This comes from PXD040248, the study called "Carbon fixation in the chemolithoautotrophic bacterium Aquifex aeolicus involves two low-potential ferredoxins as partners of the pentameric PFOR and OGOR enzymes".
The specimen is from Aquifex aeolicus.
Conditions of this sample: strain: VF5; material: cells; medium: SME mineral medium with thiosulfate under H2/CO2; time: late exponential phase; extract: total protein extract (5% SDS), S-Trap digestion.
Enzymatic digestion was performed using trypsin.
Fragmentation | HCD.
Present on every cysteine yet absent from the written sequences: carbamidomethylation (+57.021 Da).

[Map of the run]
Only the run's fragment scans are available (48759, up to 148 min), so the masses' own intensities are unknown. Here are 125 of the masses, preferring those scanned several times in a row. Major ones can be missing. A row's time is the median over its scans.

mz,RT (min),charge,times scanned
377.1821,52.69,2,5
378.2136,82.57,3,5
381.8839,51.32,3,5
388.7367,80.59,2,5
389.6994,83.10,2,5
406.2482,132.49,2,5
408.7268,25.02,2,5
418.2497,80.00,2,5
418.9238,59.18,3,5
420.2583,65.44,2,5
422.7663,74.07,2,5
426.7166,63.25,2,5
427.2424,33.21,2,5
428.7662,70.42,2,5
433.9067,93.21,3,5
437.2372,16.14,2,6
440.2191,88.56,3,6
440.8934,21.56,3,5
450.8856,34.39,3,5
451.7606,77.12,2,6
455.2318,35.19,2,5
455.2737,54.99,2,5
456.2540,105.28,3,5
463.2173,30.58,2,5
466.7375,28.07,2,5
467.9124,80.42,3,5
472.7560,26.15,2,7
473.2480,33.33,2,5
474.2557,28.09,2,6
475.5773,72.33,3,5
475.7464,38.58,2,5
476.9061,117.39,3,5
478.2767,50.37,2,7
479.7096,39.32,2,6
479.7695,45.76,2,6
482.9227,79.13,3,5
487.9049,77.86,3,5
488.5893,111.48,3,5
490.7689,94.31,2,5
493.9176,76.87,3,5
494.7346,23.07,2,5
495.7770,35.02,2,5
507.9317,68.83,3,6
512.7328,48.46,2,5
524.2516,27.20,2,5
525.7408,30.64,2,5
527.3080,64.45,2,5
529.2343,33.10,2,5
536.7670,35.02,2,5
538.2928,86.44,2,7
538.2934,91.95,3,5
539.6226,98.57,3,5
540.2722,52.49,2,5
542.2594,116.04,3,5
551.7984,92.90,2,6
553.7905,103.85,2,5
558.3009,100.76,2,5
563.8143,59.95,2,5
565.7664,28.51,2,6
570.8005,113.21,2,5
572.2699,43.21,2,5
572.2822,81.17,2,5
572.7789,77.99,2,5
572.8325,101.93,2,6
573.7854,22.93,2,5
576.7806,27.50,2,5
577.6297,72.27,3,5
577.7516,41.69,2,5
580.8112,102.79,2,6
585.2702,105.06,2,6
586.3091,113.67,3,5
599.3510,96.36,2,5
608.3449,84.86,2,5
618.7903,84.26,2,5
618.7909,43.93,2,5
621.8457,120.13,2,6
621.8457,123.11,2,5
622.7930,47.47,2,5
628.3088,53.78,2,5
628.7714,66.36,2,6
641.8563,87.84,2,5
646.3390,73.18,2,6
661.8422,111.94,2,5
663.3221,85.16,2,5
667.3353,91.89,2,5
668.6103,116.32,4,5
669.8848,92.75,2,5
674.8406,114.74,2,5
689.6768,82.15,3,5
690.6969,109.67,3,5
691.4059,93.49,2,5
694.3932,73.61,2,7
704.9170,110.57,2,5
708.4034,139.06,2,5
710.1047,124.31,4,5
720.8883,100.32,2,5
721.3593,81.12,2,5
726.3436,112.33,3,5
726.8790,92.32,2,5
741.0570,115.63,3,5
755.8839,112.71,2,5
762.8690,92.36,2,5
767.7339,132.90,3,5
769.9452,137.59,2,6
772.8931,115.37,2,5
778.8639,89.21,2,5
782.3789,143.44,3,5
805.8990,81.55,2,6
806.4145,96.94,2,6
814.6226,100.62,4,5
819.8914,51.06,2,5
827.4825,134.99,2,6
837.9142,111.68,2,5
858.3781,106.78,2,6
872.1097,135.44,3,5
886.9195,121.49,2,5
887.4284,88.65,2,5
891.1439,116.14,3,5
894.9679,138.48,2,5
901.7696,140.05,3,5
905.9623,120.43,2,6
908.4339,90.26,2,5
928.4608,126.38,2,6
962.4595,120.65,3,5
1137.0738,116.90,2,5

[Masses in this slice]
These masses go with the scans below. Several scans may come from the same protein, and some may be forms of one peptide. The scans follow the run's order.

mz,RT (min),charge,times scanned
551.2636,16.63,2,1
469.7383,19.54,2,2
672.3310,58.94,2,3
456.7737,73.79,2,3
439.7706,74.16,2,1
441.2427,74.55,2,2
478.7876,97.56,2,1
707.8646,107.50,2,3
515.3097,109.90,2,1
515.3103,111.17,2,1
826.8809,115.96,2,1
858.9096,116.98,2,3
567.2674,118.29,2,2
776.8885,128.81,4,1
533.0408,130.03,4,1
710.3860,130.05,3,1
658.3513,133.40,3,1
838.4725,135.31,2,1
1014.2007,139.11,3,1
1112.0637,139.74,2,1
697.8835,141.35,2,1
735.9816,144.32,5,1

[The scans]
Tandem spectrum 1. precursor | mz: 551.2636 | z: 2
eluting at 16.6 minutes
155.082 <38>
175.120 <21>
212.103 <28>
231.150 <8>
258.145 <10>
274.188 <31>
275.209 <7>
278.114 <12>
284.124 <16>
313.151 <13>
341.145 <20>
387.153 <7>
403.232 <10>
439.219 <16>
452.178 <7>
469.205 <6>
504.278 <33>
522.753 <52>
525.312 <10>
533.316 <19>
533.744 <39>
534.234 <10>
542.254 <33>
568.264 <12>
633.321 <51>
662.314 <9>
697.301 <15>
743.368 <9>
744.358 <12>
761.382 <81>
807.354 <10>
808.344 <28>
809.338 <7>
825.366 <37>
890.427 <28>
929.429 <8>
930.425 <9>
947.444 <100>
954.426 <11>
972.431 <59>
Shortlist:
1) GPGEQETEVR: high
From: GTPase HflX (hflX, O67743)
What each peak is:
155.08	b2
175.12	y1
212.10	b3
274.19	y2
284.12	internal PGE
313.15	a4
341.15	b4
387.15	internal EQE
403.23	y3
452.18	b5-NH3
469.21	b5
504.28	y4
522.75	y9^2
542.25	precursor-H2O^2
633.32	y5
743.37	y6-H2O
744.36	y6-NH3
761.38	y6
890.43	y7
929.43	y8-H2O
930.43	y8-NH3
947.44	y8

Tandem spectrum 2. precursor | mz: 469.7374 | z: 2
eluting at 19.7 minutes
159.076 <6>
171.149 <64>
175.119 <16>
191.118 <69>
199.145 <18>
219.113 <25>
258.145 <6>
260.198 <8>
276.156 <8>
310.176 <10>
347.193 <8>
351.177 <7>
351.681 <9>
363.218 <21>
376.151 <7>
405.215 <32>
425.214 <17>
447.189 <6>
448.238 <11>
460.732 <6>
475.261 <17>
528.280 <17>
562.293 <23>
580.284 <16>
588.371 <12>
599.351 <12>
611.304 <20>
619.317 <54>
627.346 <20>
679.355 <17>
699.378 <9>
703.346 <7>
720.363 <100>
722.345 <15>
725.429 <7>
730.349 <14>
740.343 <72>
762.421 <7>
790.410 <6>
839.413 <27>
Shortlist:
1) AFTGSSVNR: high
From: Probable DNA ligase (lig, O67398)
What each peak is:
159.08	internal TG
175.12	y1
191.12	a2
219.11	b2
351.68	y7-H2O^2
425.21	y8-H2O^2
460.73	precursor-H2O^2
475.26	y4
562.29	y5
619.32	y6
720.36	y7

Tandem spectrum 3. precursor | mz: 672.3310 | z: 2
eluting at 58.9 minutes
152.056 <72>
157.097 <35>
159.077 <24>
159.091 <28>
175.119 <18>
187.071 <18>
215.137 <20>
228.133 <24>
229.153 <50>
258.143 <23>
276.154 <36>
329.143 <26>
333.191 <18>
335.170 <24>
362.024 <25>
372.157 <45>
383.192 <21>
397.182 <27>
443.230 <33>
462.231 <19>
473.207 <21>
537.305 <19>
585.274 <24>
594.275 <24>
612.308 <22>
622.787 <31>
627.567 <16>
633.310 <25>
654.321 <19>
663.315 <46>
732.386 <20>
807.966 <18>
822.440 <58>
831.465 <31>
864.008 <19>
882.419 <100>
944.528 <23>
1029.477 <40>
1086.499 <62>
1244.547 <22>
Shortlist:
1) VGTGFTEDDFKK: fairly high
From: Probable DNA ligase (lig, O67398)
What each peak is:
157.10	b2
258.14	b3
462.23	b5
537.31	y4
585.27	y10-H2O^2
594.28	y10^2
622.79	y11^2
663.32	precursor-H2O^2
882.42	y7
1029.48	y8
1086.50	y9
1244.55	y11

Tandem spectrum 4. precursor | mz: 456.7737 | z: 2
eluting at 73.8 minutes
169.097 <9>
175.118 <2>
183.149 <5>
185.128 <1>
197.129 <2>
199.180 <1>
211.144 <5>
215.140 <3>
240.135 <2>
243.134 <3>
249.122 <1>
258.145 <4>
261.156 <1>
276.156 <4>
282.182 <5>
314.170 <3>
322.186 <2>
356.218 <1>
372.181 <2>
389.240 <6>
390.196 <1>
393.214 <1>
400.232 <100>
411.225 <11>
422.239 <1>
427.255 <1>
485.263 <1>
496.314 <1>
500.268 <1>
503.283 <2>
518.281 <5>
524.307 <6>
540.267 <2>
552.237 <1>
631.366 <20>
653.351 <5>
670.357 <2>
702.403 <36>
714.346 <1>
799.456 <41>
Shortlist:
1) IPALEIEK: high
From: Probable DNA ligase (lig, O67398)
What each peak is:
169.10	internal PA
183.15	a2
185.13	internal AL
211.14	b2
215.14	internal LE-CO
243.13	internal LE
258.15	y2-H2O
276.16	y2
282.18	b3
314.17	internal ALE
356.22	internal LEI
389.24	y3
400.23	y7^2
411.23	internal PALE
427.26	internal ALEI
485.26	internal LEIE
496.31	a5
500.27	y4-H2O
518.28	y4
524.31	b5
631.37	y5
653.35	internal PALEIE
702.40	y6
799.46	y7

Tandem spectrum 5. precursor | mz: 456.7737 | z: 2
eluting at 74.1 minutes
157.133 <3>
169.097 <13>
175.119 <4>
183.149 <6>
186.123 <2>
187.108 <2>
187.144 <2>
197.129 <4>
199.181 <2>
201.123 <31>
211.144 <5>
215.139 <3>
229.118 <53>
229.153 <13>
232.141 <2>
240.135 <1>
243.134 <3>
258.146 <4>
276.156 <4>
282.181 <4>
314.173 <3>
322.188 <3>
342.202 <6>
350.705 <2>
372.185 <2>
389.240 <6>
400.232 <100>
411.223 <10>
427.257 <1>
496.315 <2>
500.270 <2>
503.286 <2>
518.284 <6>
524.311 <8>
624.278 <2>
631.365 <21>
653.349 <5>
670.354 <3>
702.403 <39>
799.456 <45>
Same precursor as scan 4 and at about the same time. The peaks in common include that scan's b5, y2, y3, y4, y5, y6, y7 and y7^2.
Shortlist:
1) IPALEIEK: high
From: Probable DNA ligase (lig, O67398)
What each peak is:
169.10	internal PA
183.15	a2
211.14	b2
215.14	internal LE-CO
243.13	internal LE
258.15	y2-H2O
276.16	y2
282.18	b3
314.17	internal ALE
389.24	y3
400.23	y7^2
411.22	internal PALE
427.26	internal ALEI
496.32	a5
500.27	y4-H2O
518.28	y4
524.31	b5
631.37	y5
653.35	internal PALEIE
702.40	y6
799.46	y7

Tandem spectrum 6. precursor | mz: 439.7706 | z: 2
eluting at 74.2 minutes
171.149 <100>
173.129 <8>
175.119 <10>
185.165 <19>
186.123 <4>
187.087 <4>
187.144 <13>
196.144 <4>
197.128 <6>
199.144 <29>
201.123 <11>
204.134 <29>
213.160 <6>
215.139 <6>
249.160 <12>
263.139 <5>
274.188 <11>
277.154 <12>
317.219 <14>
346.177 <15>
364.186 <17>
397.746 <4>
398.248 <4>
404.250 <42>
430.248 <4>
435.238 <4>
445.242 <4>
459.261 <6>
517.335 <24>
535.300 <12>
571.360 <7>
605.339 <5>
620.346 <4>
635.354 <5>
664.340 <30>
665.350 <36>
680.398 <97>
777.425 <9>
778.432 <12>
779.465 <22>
Shortlist:
1) VVYLSIGK: high
From: Probable DNA ligase (lig, O67398)
What each peak is:
171.15	a2
173.13	internal LS-CO
186.12	y2-H2O
199.14	b2
201.12	internal LS
204.13	y2
249.16	internal YL-CO
263.14	internal VY
277.15	internal YL
317.22	y3
346.18	internal YLS-H2O
364.19	internal YLS
404.25	y4
517.34	y5
680.40	y6
779.47	y7

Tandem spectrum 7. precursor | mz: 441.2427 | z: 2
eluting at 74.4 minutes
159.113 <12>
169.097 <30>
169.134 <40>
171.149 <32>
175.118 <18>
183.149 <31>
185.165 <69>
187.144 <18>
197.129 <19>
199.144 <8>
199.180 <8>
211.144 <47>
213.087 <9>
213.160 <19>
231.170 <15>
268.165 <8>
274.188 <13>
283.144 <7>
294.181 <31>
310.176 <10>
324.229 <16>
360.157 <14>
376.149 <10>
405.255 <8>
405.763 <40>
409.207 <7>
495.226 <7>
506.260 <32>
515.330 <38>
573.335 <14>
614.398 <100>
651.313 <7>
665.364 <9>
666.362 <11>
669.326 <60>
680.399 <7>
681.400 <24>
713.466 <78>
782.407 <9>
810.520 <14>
Shortlist:
1) VIYPDFK: high
From: GTPase HflX (hflX, O67743)
What each peak is:
185.17	a2
213.16	b2
294.18	y2
360.16	internal PDF
376.15	internal YPD
409.21	y3
506.26	y4
651.31	y5-H2O
669.33	y5
782.41	y6
Probably co-isolated: APVVNILR [z=2] - b2 169.10, y1 175.12, b3 268.17, y4 515.33, y5 614.40, y6 713.47, y7 810.52

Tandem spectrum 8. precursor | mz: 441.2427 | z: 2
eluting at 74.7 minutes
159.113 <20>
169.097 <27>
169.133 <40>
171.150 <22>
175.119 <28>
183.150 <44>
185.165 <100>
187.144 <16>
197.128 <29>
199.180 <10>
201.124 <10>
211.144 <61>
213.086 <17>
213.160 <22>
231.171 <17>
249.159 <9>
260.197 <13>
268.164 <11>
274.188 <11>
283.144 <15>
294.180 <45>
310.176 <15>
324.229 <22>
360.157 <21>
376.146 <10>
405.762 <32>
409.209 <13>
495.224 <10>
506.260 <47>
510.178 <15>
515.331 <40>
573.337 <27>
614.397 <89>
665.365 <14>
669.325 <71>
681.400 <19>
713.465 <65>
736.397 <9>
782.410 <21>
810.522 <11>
The same precursor as scan 7 and at about the same time. The peaks in common include scan 7's b2, y2, y3, y4, y5 and y6.
Shortlist:
1) VIYPDFK: high
From: GTPase HflX (hflX, O67743)
What each peak is:
185.17	a2
213.16	b2
294.18	y2
360.16	internal PDF
409.21	y3
506.26	y4
669.33	y5
782.41	y6

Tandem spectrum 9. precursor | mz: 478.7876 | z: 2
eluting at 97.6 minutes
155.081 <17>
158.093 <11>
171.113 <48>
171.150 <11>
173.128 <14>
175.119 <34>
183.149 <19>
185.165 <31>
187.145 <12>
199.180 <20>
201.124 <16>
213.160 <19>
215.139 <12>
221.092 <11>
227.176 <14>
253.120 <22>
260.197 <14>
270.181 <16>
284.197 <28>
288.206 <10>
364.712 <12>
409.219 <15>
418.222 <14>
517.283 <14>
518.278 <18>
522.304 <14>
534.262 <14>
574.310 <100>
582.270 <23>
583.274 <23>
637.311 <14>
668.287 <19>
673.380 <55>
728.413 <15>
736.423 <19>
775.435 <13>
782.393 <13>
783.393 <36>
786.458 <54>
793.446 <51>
Shortlist:
1) AVLVGVWGR: high
From: GTPase HflX (hflX, O67743)
What each peak is:
158.09	y1-NH3
171.11	b2
175.12	y1
270.18	internal LVG
284.20	b3
418.22	y3
517.28	y4
574.31	y5
673.38	y6
786.46	y7

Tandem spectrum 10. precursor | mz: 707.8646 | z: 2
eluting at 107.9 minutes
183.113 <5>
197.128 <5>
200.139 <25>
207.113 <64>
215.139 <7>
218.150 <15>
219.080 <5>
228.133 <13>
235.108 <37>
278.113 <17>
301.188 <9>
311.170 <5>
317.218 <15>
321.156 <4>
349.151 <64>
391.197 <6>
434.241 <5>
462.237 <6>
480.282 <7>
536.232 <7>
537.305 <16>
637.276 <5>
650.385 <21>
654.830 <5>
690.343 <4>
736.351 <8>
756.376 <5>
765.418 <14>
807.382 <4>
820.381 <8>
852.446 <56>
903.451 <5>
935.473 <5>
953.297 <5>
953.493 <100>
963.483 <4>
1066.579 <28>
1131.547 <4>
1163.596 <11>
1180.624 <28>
Shortlist:
1) AYNLTSDLGYVAK: high
From: Probable DNA ligase (lig, O67398)
What each peak is:
197.13	internal LT-H2O
200.14	y2-H2O
207.11	a2
215.14	internal LT
218.15	y2
228.13	internal NL
235.11	b2
278.11	internal YN
317.22	y3
321.16	a3
349.15	b3
391.20	internal YNL
434.24	a4
462.24	b4
480.28	y4
537.31	y5
650.39	y6
765.42	y7
852.45	y8
953.49	y9
1066.58	y10
1163.60	y11-NH3
1180.62	y11

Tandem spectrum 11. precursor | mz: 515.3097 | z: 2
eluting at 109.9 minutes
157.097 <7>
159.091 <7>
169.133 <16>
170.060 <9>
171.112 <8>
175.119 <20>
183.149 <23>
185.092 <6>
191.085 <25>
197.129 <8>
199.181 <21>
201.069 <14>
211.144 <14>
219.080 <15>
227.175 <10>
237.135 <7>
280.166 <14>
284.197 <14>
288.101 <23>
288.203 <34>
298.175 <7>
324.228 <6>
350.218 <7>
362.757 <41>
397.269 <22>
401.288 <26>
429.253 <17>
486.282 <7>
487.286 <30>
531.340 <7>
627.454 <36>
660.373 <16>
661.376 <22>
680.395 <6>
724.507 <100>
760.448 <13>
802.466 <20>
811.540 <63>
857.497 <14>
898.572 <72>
Shortlist:
1) MSSPILILR: high
From: Probable DNA ligase (lig, O67398)
What each peak is:
157.10	internal SP-CO
175.12	y1
183.15	internal PI-CO
185.09	internal SP
191.09	a2
199.18	internal IL-CO
201.07	b2-H2O
211.14	internal PI
219.08	b2
227.18	internal IL
280.17	internal SPI-H2O
288.10	b3-H2O
288.20	y2
298.18	internal SPI
324.23	internal PIL
362.76	y6^2
397.27	y7-H2O^2
401.29	y3
627.45	y5
724.51	y6
811.54	y7
898.57	y8

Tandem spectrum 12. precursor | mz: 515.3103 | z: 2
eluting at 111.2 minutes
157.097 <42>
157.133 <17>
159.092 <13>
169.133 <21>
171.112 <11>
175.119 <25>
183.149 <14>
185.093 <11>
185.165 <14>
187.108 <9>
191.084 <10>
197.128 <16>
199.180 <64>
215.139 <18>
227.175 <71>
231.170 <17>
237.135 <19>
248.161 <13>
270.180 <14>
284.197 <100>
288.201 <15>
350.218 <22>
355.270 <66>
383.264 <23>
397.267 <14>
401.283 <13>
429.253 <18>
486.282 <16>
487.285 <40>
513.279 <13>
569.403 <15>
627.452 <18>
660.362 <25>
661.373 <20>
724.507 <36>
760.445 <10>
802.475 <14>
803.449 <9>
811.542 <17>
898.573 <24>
The same precursor as scan 11. Shared peaks include scan 11's y1, y2, y3, y5, y6, y7 and y8.
Shortlist:
1) MSSPILILR: high
From: Probable DNA ligase (lig, O67398)
What each peak is:
175.12	y1
191.08	a2
288.20	y2
397.27	y7-H2O^2
401.28	y3
627.45	y5
724.51	y6
811.54	y7
898.57	y8

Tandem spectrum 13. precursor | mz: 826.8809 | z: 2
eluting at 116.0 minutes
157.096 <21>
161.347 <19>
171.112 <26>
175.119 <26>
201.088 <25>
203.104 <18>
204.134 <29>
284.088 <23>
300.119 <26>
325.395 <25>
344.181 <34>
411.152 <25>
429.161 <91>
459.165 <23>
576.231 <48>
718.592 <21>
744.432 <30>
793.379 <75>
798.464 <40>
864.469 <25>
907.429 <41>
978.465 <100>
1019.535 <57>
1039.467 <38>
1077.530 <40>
Shortlist: none found

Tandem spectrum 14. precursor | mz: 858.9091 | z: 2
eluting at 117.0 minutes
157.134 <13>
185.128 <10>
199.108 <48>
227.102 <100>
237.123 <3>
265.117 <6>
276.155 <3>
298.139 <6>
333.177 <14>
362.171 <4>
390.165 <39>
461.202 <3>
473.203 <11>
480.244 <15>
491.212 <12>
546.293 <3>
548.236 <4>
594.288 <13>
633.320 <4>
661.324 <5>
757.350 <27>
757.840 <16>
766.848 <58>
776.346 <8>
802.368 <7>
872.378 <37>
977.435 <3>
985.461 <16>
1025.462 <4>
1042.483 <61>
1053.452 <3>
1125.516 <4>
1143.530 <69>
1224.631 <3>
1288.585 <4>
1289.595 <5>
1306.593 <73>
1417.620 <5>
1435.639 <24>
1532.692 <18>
Shortlist:
1) IAPEYTGLDYNFGEK: high
From: Probable DNA ligase (lig, O67398)
What each peak is:
157.13	a2
185.13	b2
199.11	internal PE-CO
227.10	internal PE
237.12	internal YT-CO
265.12	internal YT
276.16	y2
298.14	internal APE
333.18	y3
390.17	internal PEY
461.20	internal APEY
480.24	y4
491.21	internal PEYT
548.24	internal PEYTG
594.29	y5
757.35	y6
757.84	y13-H2O^2
766.85	y13^2
802.37	y14^2
872.38	y7
985.46	y8
1025.46	y9-NH3
1042.48	y9
1125.52	y10-H2O
1143.53	y10
1288.59	y11-H2O
1289.60	y11-H2O M+1
1306.59	y11
1417.62	y12-H2O
1435.64	y12
1532.69	y13

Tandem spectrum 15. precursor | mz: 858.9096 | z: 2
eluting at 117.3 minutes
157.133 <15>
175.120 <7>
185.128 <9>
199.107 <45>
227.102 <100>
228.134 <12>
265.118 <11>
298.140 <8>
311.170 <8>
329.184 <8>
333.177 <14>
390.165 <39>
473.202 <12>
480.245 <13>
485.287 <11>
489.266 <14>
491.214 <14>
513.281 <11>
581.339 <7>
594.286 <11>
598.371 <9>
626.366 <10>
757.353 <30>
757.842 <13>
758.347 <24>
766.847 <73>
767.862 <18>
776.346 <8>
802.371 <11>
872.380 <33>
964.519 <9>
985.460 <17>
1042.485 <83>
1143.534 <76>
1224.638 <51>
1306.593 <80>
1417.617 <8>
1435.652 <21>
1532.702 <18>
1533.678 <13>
The same precursor as scan 14 and at about the same time. Shared peaks include scan 14's y8, y9, y10, y11, y12, y13, y13^2 and y14^2.
Shortlist:
1) IAPEYTGLDYNFGEK: high
From: Probable DNA ligase (lig, O67398)
What each peak is:
157.13	a2
185.13	b2
199.11	internal PE-CO
227.10	internal PE
265.12	internal YT
298.14	internal APE
333.18	y3
390.17	internal PEY
480.25	y4
491.21	internal PEYT
594.29	y5
757.35	y6
757.84	y13-H2O^2
758.35	y13-NH3^2
766.85	y13^2
802.37	y14^2
872.38	y7
985.46	y8
1042.49	y9
1143.53	y10
1306.59	y11
1417.62	y12-H2O
1435.65	y12
1532.70	y13

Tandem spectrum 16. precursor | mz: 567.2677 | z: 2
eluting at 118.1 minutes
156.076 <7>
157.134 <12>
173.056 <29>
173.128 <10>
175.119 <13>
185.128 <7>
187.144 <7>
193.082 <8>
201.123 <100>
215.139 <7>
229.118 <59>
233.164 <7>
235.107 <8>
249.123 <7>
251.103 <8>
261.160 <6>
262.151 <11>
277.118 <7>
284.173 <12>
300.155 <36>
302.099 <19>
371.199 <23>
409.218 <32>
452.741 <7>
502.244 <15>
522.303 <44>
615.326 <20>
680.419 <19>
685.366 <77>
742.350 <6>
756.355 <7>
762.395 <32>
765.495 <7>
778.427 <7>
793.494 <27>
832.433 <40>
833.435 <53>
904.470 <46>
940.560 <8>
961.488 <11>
Shortlist:
1) GDEFYLFSR: high
From: Probable DNA ligase (lig, O67398)
What each peak is:
173.06	b2
175.12	y1
262.15	y2
302.10	b3
409.22	y3
522.30	y4
685.37	y5
832.43	y6
Probably co-isolated: DLAAFIMSHK [z=2] - b2 229.12, y2 284.17, b3 300.16, y4 502.24, y5 615.33, y6 762.40, y7 833.44, y8 904.47

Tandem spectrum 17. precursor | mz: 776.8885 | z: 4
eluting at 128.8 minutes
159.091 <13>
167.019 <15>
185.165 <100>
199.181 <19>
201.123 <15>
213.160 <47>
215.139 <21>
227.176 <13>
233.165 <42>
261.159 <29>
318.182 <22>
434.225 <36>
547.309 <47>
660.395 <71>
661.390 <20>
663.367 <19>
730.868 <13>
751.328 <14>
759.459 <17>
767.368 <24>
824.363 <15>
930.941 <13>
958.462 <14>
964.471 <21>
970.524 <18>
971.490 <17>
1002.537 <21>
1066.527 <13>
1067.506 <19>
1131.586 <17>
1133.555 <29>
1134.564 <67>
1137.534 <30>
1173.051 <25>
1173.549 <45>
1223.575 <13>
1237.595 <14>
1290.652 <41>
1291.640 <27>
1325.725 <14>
Shortlist:
1) LVETENEMNHLPHPAFIEGDAVLISAEK via the M+1 peak: very low
2) LVETEN[Deamidated]EMNHLPHPAFIEGDAVLISAEK: very low
3) LVETENEMN[Deamidated]HLPHPAFIEGDAVLISAEK: very low
From: GTPase HflX (hflX, O67743)
What each peak is (first sequence):
185.17	a2
199.18	internal LI-CO
201.12	internal IS
213.16	b2
227.18	internal LI
233.17	internal FI-CO
261.16	internal FI
434.23	y4
547.31	y5
660.40	y6
663.37	internal PHPAFI
759.46	y7
964.47	y26^3
1002.54	y10
1131.59	y11
1137.53	b20^2
1173.05	b21^2
1173.55	b21^2 M+1

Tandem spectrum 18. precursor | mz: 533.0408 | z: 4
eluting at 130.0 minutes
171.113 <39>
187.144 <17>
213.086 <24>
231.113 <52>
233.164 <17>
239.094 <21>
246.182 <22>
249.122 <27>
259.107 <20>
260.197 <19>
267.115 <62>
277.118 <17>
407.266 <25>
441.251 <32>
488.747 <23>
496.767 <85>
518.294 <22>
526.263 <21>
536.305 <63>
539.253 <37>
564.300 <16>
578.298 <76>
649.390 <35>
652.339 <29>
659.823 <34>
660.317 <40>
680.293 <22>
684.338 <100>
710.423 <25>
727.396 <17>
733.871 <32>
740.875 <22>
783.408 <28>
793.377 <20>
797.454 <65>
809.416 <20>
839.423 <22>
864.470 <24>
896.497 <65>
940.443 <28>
Shortlist:
1) RLENITHQYPDLIEFLK: high
From: Probable DNA ligase (lig, O67398)
What each peak is:
260.20	y2
407.27	y3
496.77	b8^2
518.29	y4-H2O
536.31	y4
578.30	b9^2
649.39	y5
684.34	b11^2
740.88	b12^2
864.47	b7

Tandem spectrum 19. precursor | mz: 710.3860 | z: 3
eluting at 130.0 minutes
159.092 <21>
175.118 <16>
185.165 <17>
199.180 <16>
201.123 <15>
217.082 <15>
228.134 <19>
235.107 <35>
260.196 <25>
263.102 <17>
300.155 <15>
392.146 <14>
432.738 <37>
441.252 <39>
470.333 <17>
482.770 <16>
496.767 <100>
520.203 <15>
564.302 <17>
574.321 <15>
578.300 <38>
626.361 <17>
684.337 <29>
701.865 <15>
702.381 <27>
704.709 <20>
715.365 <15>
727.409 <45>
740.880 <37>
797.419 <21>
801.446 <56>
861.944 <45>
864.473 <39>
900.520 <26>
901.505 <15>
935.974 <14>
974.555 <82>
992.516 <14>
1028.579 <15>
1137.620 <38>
The same neutral mass as scan 18, at another charge and at about the same time. The peaks in common include scan 18's b7, b8^2, b9^2, b11^2, b12^2 and y2.
Shortlist:
1) RLENITHQYPDLIEFLK: high
From: Probable DNA ligase (lig, O67398)
What each peak is:
228.13	internal NI
260.20	y2
432.74	b7^2
496.77	b8^2
578.30	b9^2
626.36	b5
684.34	b11^2
701.87	y11^2
704.71	precursor-NH3^3
715.37	internal PDLIEF
727.41	b6
740.88	b12^2
797.42	b13^2
861.94	b14^2
864.47	b7
974.56	y8
1137.62	y9

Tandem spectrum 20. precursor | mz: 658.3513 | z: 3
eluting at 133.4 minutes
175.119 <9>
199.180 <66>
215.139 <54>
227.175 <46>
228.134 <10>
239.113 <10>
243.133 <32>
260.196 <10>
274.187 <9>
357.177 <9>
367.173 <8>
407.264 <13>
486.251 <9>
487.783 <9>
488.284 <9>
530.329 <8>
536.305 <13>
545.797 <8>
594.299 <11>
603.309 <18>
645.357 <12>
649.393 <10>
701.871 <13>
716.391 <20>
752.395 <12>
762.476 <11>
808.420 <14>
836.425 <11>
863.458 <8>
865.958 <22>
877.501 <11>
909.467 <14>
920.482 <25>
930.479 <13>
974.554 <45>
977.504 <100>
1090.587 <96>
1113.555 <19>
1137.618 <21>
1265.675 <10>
Compared with scan 18, the neutral mass is about 156.10 Da lighter. The peaks in common include that scan's y2, y3, y4 and y5.
Shortlist:
1) LENITHQYPDLIEFLK: high
From: Probable DNA ligase (lig, O67398)
What each peak is:
215.14	a2
243.13	b2
260.20	y2
357.18	b3
367.17	internal THQ
407.26	y3
487.78	y8^2
488.28	y8^2 M+1
536.31	y4
649.39	y5
701.87	y11^2
752.40	y12^2
762.48	y6
836.43	b7
865.96	y14^2
877.50	y7
930.48	y15^2
974.55	y8
1137.62	y9
1265.68	y10
Probably co-isolated: LIIGGFIEEGLR [z=2] - y1 175.12, b2 227.18, y5 603.31, y6 716.39, y7 863.46, y8 920.48, y9 977.50, y10 1090.59

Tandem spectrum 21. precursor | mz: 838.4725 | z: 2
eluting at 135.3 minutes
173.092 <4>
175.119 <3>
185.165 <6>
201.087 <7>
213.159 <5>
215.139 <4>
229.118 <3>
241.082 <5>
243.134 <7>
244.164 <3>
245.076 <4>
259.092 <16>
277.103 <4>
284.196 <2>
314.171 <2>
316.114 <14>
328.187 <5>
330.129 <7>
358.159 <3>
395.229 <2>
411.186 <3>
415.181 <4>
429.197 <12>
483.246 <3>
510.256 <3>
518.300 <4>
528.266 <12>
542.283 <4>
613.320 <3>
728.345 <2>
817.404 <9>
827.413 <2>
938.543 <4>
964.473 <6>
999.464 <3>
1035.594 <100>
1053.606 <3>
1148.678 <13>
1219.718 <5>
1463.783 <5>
Shortlist:
1) VLDRTDLVLEIFSR: very low
From: GTPase HflX (hflX, O67743), if the peptide is right
What each peak is:
175.12	y1
185.17	a2
213.16	b2
328.19	b3
1463.78	y12
Probably co-isolated: AEELGLDVGDVSTLEE [z=2] - b2 201.09, y2 277.10, b3 330.13, b6 613.32, b7 728.35, b8 827.41, b10 999.46

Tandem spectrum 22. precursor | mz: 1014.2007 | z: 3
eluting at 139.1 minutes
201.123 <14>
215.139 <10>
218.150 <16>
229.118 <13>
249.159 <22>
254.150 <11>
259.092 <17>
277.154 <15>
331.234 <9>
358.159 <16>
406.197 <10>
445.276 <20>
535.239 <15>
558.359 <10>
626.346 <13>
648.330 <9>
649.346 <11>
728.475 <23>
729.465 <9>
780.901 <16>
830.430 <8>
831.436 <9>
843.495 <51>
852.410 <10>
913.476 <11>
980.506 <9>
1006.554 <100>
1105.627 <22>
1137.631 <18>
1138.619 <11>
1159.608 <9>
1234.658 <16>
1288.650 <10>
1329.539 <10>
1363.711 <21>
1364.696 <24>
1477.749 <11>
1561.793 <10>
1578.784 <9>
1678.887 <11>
Shortlist:
1) LYEELGFKPEGTLTVEEVYN[Deamidated]GLLNIAK: high
From: Probable DNA ligase (lig, O67398)
What each peak is:
201.12	y2-NH3
215.14	internal TL
218.15	y2
229.12	internal VE
249.16	a2
259.09	internal EE
277.15	b2
331.23	y3
358.16	internal VEE
406.20	b3
445.28	y4
535.24	b4
558.36	y5
648.33	b5
728.48	y7
780.90	b14-H2O^2
830.43	b15-H2O^2
843.50	y8
852.41	b7
980.51	b8
1006.55	y9
1105.63	y10
1159.61	y21-H2O^2
1234.66	y11
1363.71	y12
1477.75	b13
1561.79	b14-NH3
1578.78	b14

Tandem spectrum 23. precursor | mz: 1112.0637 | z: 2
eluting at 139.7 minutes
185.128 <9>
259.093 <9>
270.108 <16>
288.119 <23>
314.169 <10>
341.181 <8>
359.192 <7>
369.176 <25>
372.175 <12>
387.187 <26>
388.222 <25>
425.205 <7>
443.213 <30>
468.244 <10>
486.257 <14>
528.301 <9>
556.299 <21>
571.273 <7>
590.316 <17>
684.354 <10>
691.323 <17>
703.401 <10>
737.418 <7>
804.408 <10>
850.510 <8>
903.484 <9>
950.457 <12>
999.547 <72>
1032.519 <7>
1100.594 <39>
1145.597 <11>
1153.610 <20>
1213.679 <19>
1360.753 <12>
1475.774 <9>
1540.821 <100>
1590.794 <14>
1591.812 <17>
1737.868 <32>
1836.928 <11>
Shortlist:
1) ADTVVFDDFLTPAQISNLEK: high
From: GTPase HflX (hflX, O67743)
What each peak is:
270.11	b3-H2O
288.12	b3
359.19	a4
369.18	b4-H2O
387.19	b4
468.24	b5-H2O
486.26	b5
590.32	y5
703.40	y6
999.55	y9
1100.59	y10
1213.68	y11
1360.75	y12
1475.77	y13
1590.79	y14
1737.87	y15
1836.93	y16

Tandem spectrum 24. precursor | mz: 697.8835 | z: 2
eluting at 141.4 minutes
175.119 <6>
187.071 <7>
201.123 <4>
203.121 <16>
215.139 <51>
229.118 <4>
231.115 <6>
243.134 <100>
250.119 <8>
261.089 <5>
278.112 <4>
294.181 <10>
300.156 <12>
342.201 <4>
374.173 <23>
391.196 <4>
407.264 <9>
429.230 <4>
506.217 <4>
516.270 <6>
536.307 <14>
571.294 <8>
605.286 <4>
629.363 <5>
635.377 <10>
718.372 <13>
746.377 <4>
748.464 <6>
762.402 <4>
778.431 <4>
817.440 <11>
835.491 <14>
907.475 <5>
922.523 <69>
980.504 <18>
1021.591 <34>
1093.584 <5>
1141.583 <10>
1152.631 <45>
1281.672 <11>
Shortlist:
1) IEMVSSLVELFK: high
From: Probable DNA ligase (lig, O67398)
What each peak is:
201.12	internal SL
203.12	internal MV-CO
215.14	a2
229.12	internal VE
231.12	internal MV
243.13	b2
261.09	internal EM
294.18	y2
342.20	internal LVE
374.17	b3
407.26	y3
429.23	internal SLVE
536.31	y4
635.38	y5
748.46	y6
835.49	y7
922.52	y8
1021.59	y9
1152.63	y10
1281.67	y11

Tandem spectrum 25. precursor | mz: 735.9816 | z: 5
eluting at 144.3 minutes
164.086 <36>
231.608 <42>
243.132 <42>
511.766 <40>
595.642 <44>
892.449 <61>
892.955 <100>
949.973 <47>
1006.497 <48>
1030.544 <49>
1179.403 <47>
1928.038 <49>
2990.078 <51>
Shortlist:
1) EAIPHDFIVELEAVVIDPASGEIRPFQELM[Oxidation]HR via the M+2 peak: low
From: Probable DNA ligase (lig, O67398), if the peptide is right
What each peak is:
511.77	b9^2
892.45	y15^2
892.96	y15^2 M+1
949.97	y16^2
1006.50	y17^2

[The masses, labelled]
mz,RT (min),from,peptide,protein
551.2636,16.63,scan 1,GPGEQETEVR,hflX
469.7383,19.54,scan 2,AFTGSSVNR,lig
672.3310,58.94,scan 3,VGTGFTEDDFKK,lig
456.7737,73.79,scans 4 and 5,IPALEIEK,lig
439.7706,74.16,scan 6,VVYLSIGK,lig
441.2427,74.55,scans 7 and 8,VIYPDFK,hflX
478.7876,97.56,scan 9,AVLVGVWGR,hflX
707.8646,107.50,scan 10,AYNLTSDLGYVAK,lig
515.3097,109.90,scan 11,MSSPILILR,lig
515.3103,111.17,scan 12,MSSPILILR,lig
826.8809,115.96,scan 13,unlabelled,-
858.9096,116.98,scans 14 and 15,IAPEYTGLDYNFGEK,lig
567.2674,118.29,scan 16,GDEFYLFSR,lig
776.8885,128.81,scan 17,LVETENEMNHLPHPAFIEGDAVLISAEK via the M+1 peak (modification uncertain),hflX
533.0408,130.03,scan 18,RLENITHQYPDLIEFLK,lig
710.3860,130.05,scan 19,RLENITHQYPDLIEFLK,lig
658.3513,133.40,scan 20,LENITHQYPDLIEFLK,lig
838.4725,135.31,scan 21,VLDRTDLVLEIFSR (only a guess),"hflX, if the peptide is right"
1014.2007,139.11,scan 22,LYEELGFKPEGTLTVEEVYN[Deamidated]GLLNIAK,lig
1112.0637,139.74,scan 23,ADTVVFDDFLTPAQISNLEK,hflX
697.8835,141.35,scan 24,IEMVSSLVELFK,lig
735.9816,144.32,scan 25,EAIPHDFIVELEAVVIDPASGEIRPFQELM[Oxidation]HR via the M+2 peak (uncertain),"lig, if the peptide is right"

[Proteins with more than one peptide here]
- Scans 1, 7, 8, 9, 17 and 23: 5 peptides of GTPase HflX (hflX, O67743). These scans cover residues 3-11, 70-89, 149-158, 239-245 and 321-348 of its 370 residues. Scan 21 may belong here too.
- Scans 2, 3, 4, 5, 6, 10, 11, 12, 14, 15, 16, 18, 19, 20, 22 and 24: 12 peptides of Probable DNA ligase (lig, O67398). These scans cover residues 20-31, 41-63, 75-82, 97-123, 176-184, 190-202, 231-239, 262-287 and 474-485 of its 584 residues. Scan 25 may belong here too.